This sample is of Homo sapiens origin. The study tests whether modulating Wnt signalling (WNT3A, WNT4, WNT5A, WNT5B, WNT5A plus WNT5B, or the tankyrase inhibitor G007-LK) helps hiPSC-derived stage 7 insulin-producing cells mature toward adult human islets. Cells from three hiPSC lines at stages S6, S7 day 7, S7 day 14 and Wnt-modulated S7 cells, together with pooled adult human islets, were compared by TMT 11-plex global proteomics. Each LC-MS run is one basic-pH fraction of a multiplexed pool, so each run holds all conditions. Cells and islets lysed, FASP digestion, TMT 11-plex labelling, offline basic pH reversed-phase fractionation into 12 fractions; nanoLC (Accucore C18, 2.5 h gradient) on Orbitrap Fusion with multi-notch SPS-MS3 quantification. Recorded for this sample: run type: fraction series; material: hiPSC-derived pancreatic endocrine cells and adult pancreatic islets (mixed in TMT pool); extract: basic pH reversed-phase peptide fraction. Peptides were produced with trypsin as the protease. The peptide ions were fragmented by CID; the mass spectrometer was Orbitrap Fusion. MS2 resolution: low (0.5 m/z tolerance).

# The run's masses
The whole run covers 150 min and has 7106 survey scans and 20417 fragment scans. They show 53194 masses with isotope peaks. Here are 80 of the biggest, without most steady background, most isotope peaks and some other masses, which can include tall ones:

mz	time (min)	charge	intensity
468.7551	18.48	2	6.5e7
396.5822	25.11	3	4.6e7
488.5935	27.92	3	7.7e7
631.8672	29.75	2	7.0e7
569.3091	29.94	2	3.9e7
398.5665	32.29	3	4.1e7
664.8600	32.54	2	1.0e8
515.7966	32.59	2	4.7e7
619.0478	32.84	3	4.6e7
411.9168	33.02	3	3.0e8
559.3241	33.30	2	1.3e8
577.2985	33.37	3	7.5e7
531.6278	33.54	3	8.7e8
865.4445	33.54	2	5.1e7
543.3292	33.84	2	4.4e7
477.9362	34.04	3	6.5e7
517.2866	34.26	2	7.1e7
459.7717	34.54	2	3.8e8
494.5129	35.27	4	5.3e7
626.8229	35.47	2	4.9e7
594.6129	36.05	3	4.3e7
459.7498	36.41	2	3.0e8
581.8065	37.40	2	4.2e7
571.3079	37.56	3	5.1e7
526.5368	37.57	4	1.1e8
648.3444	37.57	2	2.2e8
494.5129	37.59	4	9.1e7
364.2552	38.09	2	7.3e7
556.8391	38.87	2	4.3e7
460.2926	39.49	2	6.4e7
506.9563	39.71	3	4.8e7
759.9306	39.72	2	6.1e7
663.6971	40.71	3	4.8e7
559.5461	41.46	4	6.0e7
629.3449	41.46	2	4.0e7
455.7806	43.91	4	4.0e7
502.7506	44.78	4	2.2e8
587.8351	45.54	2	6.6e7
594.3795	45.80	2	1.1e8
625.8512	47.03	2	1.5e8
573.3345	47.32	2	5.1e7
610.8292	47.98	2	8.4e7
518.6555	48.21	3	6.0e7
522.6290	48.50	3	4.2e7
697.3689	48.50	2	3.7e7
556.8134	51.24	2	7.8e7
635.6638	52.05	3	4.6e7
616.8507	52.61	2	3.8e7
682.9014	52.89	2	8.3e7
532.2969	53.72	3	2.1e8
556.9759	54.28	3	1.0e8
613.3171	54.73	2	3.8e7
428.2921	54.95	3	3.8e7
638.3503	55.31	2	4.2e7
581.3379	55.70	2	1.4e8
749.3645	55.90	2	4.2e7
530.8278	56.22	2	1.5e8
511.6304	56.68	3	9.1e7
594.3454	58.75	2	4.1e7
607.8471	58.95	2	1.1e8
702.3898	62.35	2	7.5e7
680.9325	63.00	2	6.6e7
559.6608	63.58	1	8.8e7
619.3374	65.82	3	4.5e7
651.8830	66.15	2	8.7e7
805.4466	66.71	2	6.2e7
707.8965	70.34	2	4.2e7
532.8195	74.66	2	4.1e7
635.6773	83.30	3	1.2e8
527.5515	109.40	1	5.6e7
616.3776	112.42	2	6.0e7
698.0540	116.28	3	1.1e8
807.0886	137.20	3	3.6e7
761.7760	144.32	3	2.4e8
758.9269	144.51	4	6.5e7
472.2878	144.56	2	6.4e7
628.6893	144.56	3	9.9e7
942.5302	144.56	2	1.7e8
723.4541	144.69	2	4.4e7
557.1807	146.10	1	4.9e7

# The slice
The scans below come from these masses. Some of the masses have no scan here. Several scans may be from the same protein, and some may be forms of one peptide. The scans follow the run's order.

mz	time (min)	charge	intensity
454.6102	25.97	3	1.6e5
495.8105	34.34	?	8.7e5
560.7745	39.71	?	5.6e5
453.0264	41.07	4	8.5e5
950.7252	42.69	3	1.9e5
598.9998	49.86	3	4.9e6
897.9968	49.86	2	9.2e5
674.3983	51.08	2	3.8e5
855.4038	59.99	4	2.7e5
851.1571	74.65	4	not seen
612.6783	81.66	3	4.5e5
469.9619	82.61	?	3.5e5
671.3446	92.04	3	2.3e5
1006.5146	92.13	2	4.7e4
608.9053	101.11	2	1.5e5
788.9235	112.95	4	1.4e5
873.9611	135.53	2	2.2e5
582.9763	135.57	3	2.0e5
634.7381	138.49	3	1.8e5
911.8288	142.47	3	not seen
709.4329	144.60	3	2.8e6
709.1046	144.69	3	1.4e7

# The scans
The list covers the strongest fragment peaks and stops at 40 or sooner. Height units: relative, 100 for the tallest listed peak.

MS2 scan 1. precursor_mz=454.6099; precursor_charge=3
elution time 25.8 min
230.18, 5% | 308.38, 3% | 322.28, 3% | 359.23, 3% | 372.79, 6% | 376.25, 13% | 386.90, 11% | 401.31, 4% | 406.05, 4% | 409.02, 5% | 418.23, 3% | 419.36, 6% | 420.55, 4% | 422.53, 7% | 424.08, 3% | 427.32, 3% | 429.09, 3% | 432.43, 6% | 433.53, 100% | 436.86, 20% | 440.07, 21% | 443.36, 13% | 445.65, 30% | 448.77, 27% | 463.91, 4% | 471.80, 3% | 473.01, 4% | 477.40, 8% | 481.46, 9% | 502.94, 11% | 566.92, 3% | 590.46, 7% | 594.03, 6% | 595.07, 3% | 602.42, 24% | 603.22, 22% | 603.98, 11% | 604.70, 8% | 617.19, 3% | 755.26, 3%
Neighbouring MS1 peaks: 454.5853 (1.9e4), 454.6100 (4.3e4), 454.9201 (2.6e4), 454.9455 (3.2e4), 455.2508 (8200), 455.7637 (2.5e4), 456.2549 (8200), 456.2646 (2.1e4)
What each peak is:
y1	376.25
y2	477.40
y3	590.46
y6++	502.94
b4++	386.90
b5++	443.36
precursor-H2O+++	448.77
Proposed sequence: [TMT6plex]-QREELTK[TMT6plex] - 0.98

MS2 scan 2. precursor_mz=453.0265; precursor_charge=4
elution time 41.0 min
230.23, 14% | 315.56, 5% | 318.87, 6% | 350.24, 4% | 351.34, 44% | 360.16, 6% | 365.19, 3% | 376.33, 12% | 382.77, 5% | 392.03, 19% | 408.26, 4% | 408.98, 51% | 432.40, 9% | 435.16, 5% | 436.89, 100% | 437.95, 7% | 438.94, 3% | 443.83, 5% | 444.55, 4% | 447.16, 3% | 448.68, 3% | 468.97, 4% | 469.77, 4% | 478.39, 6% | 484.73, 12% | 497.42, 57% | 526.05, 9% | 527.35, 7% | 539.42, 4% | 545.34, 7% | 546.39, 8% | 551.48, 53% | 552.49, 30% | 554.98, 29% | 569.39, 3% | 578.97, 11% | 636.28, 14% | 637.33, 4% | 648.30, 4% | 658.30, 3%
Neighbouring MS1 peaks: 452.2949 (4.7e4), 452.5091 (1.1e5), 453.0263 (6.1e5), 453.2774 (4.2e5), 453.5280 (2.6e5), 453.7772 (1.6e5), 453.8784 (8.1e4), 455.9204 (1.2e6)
What each peak is:
y1	376.33
y2	539.42
y4++	497.42
y5++	554.98
b4++	351.34
b5++	408.98
b6+++	392.03
b3-NH3	569.39
y3 or b7++	636.28
Proposed sequence: [TMT6plex]-RSLDDK[TMT6plex]PYK[TMT6plex] - 0.99

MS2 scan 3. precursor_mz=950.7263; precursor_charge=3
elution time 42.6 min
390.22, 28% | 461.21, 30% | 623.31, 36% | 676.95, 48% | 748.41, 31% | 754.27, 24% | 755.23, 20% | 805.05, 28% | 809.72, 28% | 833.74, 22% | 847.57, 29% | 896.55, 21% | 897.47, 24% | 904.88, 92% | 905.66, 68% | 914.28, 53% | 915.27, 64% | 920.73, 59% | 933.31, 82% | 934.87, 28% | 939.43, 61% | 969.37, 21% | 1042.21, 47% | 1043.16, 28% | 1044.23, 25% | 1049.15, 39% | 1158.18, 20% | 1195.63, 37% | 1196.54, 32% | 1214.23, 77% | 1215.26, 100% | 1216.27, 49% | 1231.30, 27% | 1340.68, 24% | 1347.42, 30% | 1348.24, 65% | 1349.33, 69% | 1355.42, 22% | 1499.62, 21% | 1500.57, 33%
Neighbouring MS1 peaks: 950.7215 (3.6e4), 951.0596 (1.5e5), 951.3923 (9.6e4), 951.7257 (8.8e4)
What each peak is:
y3	623.31
y4	754.27
y5	914.28
y6	1042.21
y8	1214.23
y11++	748.41
y18++	1195.63
y19++	1231.30
b1	390.22
b2	461.21
b9	1355.42
b11	1499.62
b13++	847.57
b14++	904.88
b15++	969.37
b16++	1049.15
b18++	1158.18
b12-H2O++	809.72
y6 M+1	1043.16
Proposed sequence: [TMT6plex]-C[Carbamidomethyl]APNC[Carbamidomethyl]ESC[Carbamidomethyl]FGSHGDQC[Carbamidomethyl]MSC[Carbamidomethyl]K[TMT6plex] - 0.99

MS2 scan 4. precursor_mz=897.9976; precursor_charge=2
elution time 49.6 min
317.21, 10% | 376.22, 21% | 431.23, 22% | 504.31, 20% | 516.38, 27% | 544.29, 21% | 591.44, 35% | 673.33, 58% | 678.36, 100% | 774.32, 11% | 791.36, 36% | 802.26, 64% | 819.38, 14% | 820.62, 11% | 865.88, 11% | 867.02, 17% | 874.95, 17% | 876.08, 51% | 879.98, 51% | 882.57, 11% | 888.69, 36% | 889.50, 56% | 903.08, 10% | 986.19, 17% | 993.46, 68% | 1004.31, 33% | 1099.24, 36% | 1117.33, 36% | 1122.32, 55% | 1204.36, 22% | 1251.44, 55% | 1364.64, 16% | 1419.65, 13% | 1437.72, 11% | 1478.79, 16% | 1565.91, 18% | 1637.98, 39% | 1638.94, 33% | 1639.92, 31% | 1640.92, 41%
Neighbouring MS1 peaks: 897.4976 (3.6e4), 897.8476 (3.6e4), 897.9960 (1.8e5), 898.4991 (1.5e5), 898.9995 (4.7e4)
What each peak is:
y1	376.22
y2	504.31
y3	591.44
y4	678.36
y5	791.36
y7	993.46
y8	1122.32
y9	1251.44
y10	1364.64
y11	1478.79
b1	317.21
b2	431.23
b3	544.29
b4	673.33
b5	802.26
b7	1004.31
b8	1117.33
b9	1204.36
b11	1419.65
b7-H2O	986.19
a3	516.38
a5 or y5-NH3	774.32
precursor-H2O++	888.69
Proposed sequence: [TMT6plex]-SNIEETTISSQK[TMT6plex] - 0.99

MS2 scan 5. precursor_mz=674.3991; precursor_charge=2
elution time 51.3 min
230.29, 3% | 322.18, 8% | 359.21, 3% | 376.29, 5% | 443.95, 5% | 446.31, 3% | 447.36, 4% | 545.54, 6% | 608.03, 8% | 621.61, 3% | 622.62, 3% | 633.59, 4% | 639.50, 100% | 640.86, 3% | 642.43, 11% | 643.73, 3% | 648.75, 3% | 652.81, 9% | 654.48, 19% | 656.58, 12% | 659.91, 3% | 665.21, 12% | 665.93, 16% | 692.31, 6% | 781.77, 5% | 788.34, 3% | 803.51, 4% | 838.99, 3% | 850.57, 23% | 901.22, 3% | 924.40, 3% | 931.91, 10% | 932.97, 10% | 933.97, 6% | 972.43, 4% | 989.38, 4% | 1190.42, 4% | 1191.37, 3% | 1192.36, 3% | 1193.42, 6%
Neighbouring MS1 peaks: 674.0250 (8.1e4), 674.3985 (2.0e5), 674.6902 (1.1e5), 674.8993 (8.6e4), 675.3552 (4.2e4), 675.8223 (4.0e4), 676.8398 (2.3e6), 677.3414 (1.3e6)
What each peak is:
y1	376.29
y2	447.36
y5	803.51
b2	446.31
b5	788.34
b4-H2O or y4-H2O	656.58
precursor-H2O++	665.21
Proposed sequence: [TMT6plex]-ESVENLAK[TMT6plex] - 0.99

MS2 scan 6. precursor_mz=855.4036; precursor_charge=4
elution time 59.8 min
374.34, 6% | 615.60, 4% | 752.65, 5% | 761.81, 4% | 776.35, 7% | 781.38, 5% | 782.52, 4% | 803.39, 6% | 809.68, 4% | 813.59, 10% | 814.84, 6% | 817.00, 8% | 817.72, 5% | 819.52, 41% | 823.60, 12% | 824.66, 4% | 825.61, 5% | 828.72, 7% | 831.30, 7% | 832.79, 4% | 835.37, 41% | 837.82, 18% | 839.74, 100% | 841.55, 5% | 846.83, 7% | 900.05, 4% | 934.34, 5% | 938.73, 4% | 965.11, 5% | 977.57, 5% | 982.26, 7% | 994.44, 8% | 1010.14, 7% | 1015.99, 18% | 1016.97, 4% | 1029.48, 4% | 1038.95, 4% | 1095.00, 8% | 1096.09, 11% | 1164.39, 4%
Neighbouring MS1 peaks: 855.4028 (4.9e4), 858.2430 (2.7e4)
What each peak is:
y3	374.34
b11++	752.65
b12++	817.00
b17++	1095.00
Proposed sequence: [TMT6plex]-LLVSMC[Carbamidomethyl]QGNRDENQSINHQM[Oxidation]AQEDAQR via the M+1 peak - 0.45 / another sequence or form - 0.55

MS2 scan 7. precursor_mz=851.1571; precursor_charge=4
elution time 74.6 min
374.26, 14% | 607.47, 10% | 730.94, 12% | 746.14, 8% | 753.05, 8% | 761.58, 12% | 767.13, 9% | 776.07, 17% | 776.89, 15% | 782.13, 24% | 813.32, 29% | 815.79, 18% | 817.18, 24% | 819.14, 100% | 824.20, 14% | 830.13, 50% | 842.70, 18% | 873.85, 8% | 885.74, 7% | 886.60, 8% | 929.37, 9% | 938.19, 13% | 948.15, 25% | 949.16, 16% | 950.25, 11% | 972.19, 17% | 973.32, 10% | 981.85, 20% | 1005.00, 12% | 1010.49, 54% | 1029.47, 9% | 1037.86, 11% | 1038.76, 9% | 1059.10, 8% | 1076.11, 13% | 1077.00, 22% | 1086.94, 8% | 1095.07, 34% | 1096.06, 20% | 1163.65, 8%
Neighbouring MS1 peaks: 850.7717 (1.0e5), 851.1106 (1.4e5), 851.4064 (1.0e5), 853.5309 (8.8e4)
What each peak is:
y6	746.14
y7	817.18
y8	948.15
y9	1076.11
y15++	885.74
b13++	873.85
b14++	938.19
b15++	981.85
b16++	1037.86
b17++	1095.07
b18++	1163.65
b18+++	776.07
b24+++	1010.49
y9-NH3	1059.10
y14-H2O++ or b19+++	819.14
y8 M+1	949.16
Proposed sequence: [TMT6plex]-LLVSMC[Carbamidomethyl]QGNRDENQSINHQMAQEDAQR - 0.99

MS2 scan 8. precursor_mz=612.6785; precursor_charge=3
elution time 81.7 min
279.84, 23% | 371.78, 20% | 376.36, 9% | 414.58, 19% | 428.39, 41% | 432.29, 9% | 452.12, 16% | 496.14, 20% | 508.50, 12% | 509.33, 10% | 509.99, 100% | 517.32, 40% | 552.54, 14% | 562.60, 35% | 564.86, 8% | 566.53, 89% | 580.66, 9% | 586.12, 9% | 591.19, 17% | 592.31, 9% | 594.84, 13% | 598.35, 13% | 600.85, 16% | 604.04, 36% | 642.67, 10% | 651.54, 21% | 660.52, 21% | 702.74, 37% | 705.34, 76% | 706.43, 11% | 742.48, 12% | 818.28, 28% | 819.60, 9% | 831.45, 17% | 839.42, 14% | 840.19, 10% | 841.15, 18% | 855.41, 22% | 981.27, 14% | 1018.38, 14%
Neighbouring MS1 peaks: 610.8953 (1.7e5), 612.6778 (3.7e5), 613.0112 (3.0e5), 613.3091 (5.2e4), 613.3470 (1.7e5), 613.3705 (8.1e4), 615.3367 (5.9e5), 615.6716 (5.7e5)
What each peak is:
y5	517.32
y6	604.04
y7	705.34
y8	818.28
y9	981.27
b3++	279.84
b5	742.48
b5++	371.78
b6	855.41
b6++	428.39
b7	1018.38
b7++	509.99
b8++	566.53
b10++	660.52
b14++	831.45
y6-H2O	586.12
y7 M+1	706.43
Proposed sequence: [TMT6plex]-RGDLAIYLTSPSGTR - 0.99

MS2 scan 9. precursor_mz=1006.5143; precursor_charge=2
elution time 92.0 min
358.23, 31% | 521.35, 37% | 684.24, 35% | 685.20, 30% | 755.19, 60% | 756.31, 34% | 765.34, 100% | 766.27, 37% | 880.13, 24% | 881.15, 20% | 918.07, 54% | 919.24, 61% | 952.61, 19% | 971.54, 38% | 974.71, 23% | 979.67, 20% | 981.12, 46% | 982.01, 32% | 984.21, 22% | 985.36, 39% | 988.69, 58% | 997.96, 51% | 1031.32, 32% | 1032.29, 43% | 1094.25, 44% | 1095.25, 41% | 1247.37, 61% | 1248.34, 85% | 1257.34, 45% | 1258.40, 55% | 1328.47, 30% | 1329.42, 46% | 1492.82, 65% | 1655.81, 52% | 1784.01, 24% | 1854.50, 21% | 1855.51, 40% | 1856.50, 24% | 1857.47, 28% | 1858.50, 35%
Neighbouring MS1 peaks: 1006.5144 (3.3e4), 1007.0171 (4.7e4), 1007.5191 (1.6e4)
What each peak is:
y4	765.34
y5	880.13
y6	981.12
y7	1094.25
y8	1257.34
y9	1328.47
b3	684.24
b4	755.19
b5	918.07
b6	1031.32
b8	1247.37
b1 or y1-H2O	358.23
b4 M+1	756.31
y4 M+1	766.27
y6 M+1	982.01
Proposed sequence: [TMT6plex]-QYYAYLTDTQC[Carbamidomethyl]K[TMT6plex] - 0.99

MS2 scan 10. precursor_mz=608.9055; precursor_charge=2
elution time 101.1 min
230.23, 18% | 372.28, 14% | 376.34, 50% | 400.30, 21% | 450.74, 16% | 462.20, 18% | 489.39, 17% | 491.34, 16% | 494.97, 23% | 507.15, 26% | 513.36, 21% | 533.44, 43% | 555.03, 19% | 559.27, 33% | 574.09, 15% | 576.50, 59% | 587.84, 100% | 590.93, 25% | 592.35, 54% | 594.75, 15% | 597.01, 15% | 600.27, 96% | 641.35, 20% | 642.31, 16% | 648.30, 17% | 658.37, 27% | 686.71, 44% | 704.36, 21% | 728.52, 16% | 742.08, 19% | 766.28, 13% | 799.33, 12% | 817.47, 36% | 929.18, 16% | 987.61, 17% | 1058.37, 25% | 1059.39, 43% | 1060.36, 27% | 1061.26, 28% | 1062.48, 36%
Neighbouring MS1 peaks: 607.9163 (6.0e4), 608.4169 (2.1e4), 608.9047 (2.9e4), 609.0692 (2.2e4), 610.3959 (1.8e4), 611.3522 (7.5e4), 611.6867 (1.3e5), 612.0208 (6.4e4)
What each peak is:
y1	376.34
y2	489.39
y3	576.50
y4	704.36
y5	817.47
b2	400.30
b3	513.36
b4	641.35
b5	728.52
a2	372.28
precursor-H2O++	600.27
Proposed sequence: [TMT6plex]-GILQSLK[TMT6plex] - 0.80 / [TMT6plex]-GLIQSIK[TMT6plex] - 0.20
The I/L forms fit the peaks equally well.

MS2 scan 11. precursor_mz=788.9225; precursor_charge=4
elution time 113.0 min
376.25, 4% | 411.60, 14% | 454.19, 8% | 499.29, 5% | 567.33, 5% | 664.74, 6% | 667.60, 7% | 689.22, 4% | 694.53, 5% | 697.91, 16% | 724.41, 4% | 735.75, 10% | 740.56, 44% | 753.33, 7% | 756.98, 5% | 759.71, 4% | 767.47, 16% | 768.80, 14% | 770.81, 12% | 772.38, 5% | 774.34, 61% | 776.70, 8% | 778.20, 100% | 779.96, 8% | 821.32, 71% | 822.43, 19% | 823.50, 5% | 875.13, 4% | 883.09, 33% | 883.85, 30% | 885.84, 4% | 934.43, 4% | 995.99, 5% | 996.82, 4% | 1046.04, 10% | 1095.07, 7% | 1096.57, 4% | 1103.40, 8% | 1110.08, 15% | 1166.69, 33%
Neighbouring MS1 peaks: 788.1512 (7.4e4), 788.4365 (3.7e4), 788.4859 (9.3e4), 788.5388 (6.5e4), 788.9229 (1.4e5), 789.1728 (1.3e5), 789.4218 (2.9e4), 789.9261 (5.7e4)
What each peak is:
y4	499.29
y7	724.41
y8	821.32
y8++	411.60
y9	934.43
y13++	694.53
b13++	768.80
b18++	1046.04
b18+++	697.91
b19++	1110.08
b19+++	740.56
b20++	1166.69
b20+++	778.20
y8 M+1	822.43
Proposed sequence: [TMT6plex]-HGSGESSAPLRVETQPEVQLPGPAPNLR - 0.90

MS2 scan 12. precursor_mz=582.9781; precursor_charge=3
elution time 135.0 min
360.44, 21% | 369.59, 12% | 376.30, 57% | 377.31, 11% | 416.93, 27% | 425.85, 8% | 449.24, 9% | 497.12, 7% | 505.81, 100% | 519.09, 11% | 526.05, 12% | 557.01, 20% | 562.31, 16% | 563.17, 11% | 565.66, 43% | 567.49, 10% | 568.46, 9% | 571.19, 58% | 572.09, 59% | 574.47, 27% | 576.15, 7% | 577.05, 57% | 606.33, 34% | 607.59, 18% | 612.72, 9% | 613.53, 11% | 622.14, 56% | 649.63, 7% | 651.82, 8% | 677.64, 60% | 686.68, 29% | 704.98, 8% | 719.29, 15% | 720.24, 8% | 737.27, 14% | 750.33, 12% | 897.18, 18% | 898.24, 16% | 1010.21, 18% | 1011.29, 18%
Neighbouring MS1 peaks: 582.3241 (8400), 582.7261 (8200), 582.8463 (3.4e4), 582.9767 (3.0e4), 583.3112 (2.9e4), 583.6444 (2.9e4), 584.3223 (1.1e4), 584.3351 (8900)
What each peak is:
y1	376.30
y3	606.33
y4	737.27
y5++	425.85
b5	750.33
b6++	449.24
b7++	505.81
b8++	571.19
b9++	622.14
b10++	686.68
y4-H2O	719.29
y5-H2O++	416.93
b9-H2O++	612.72
precursor-H2O+++	577.05
y4-H2O M+1	720.24
Proposed sequence: [TMT6plex]-FSDNGFLMTEK[TMT6plex] - 0.99

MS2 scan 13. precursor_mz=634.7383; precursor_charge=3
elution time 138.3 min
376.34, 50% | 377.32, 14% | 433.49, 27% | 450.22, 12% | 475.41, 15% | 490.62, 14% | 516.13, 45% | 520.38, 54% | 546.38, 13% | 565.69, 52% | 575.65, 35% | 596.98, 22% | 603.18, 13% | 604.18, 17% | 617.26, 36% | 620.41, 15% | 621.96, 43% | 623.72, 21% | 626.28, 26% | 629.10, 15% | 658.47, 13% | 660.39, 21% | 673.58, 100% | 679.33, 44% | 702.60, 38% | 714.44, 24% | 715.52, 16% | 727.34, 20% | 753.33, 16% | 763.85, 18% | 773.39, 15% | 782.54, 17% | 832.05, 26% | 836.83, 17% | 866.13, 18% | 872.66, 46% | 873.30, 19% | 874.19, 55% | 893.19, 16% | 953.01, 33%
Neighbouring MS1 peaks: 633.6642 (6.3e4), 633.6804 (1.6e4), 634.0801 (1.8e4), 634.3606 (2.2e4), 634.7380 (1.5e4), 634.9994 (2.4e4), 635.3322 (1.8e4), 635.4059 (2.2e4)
What each peak is:
y1	376.34
y2	475.41
y3	546.38
y4	660.39
y5	773.39
y6	872.66
b5++	516.13
b6++	565.69
b7++	621.96
b8++	679.33
b9++	714.44
precursor-H2O+++	629.10
y1 M+1	377.32
Proposed sequence: [TMT6plex]-SNLK[TMT6plex]EVLNAVK[TMT6plex] - 0.99

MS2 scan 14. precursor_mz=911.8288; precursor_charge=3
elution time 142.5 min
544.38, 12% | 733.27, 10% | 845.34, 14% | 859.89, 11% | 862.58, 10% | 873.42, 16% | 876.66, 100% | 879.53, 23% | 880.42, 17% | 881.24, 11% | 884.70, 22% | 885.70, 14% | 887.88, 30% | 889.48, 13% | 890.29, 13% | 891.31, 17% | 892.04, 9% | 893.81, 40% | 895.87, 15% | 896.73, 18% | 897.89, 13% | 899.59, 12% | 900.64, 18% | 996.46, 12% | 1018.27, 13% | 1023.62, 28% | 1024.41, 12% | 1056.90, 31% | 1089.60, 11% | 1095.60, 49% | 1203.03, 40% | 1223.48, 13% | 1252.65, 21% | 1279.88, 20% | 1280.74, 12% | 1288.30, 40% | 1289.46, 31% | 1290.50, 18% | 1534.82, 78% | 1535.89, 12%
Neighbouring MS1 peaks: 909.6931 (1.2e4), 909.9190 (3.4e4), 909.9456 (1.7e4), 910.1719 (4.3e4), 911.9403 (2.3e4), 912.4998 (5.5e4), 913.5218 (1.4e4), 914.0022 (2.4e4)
What each peak is:
y7	889.48
y10++	733.27
y13++	896.73
y15++	996.46
y17++	1095.60
y19++	1203.03
b3	544.38
b18++	1223.48
Proposed sequence: [TMT6plex]-VSQPTAEQAQAFK[TMT6plex]NEMQVLR - 0.90

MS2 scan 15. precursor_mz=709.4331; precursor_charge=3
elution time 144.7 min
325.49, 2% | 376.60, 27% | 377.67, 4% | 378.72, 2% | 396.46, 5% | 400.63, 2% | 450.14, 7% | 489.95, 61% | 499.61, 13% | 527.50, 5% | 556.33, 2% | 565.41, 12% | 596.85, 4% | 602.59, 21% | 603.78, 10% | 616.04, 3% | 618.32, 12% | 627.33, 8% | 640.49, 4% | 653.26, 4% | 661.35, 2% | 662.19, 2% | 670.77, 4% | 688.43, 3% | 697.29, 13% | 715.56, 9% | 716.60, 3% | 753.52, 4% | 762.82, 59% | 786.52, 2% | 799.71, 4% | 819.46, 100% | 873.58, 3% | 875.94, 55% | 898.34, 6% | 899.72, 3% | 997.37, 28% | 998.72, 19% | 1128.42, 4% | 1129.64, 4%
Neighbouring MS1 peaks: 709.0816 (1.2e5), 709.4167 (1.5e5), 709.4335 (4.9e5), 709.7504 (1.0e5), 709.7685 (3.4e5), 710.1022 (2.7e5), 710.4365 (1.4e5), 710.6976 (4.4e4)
What each peak is:
y1	376.60
y3	602.59
y4	715.56
y6	873.58
b6	899.72
b7	998.72
b13++	762.82
b14++	819.46
b15++	875.94
b10-H2O++	618.32
b11-H2O++	662.19
y1 M+1	377.67
y3 M+1	603.78
y4 M+1	716.60
Proposed sequence: [TMT6plex]-QAQ[Deamidated]IEVVPSASALIIK[TMT6plex] - 0.35 / [TMT6plex]-Q[Deamidated]AQIEVVPSASALIIK[TMT6plex] - 0.20 / another sequence or form - 0.45
Localization is not certain.

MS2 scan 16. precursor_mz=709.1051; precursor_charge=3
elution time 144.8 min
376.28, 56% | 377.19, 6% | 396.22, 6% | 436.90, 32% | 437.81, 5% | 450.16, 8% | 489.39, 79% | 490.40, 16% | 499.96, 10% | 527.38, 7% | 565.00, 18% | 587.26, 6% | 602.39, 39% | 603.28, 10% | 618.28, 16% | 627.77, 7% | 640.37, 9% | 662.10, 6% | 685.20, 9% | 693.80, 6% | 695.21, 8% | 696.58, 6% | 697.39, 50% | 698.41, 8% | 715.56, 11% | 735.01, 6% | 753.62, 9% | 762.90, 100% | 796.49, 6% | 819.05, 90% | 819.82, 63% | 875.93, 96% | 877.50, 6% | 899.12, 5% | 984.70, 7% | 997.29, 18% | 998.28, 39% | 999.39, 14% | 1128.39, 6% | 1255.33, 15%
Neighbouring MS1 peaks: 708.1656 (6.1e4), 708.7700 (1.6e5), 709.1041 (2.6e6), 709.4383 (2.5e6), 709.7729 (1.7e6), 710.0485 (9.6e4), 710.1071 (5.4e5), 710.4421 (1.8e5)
What each peak is:
y1	376.28
y2	489.39
y3	602.39
y4	715.56
y9++	565.00
b13++	762.90
b14++	819.05
b15++	875.93
b13-H2O++	753.62
y1 M+1	377.19
y2 M+1	490.40
y3 M+1	603.28
Proposed sequence: [TMT6plex]-QAQIEVVPSASALIIK[TMT6plex] - 0.90

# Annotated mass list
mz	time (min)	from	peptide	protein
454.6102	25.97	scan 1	[TMT6plex]-QREELTK[TMT6plex]	KIF21A
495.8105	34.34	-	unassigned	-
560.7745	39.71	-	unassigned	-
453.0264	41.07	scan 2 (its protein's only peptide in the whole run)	[TMT6plex]-RSLDDK[TMT6plex]PYK[TMT6plex]	ZNF22 (rests on one peptide)
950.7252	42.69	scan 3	[TMT6plex]-C[Carbamidomethyl]APNC[Carbamidomethyl]ESC[Carbamidomethyl]FGSHGDQC[Carbamidomethyl]MSC[Carbamidomethyl]K[TMT6plex]	PCSK5
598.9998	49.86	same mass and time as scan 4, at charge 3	[TMT6plex]-SNIEETTISSQK[TMT6plex]	INA
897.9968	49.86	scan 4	[TMT6plex]-SNIEETTISSQK[TMT6plex]	INA
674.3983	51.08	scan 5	[TMT6plex]-ESVENLAK[TMT6plex]	NID1
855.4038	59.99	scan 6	[TMT6plex]-LLVSMC[Carbamidomethyl]QGNRDENQSINHQM[Oxidation]AQEDAQR via the M+1 peak (only a guess)	ANXA7, if the peptide is right
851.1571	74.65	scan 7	[TMT6plex]-LLVSMC[Carbamidomethyl]QGNRDENQSINHQMAQEDAQR	ANXA7
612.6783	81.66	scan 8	[TMT6plex]-RGDLAIYLTSPSGTR	PCSK5
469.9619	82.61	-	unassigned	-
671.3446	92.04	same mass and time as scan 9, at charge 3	[TMT6plex]-QYYAYLTDTQC[Carbamidomethyl]K[TMT6plex]	PTDSS1
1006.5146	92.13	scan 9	[TMT6plex]-QYYAYLTDTQC[Carbamidomethyl]K[TMT6plex]	PTDSS1
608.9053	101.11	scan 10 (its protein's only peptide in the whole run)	[TMT6plex]-GILQSLK[TMT6plex] (I or L uncertain)	AGTPBP1 (or a close relative) (rests on one peptide)
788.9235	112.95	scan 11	[TMT6plex]-HGSGESSAPLRVETQPEVQLPGPAPNLR	NEO1
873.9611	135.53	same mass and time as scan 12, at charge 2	[TMT6plex]-FSDNGFLMTEK[TMT6plex]	MANBA
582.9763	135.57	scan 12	[TMT6plex]-FSDNGFLMTEK[TMT6plex]	MANBA
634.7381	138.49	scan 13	[TMT6plex]-SNLK[TMT6plex]EVLNAVK[TMT6plex]	CTR9
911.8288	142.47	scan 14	[TMT6plex]-VSQPTAEQAQAFK[TMT6plex]NEMQVLR	ARAF
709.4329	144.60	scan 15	[TMT6plex]-QAQ[Deamidated]IEVVPSASALIIK[TMT6plex] (only a guess)	RPL12, if the peptide is right
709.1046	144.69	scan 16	[TMT6plex]-QAQIEVVPSASALIIK[TMT6plex]	RPL12

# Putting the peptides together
- Scans 3 and 8: 2 peptides of Proprotein convertase subtilisin/kexin type 5 (PCSK5, Q92824). These scans cover residues 519-533 and 689-708 of its 1860 residues.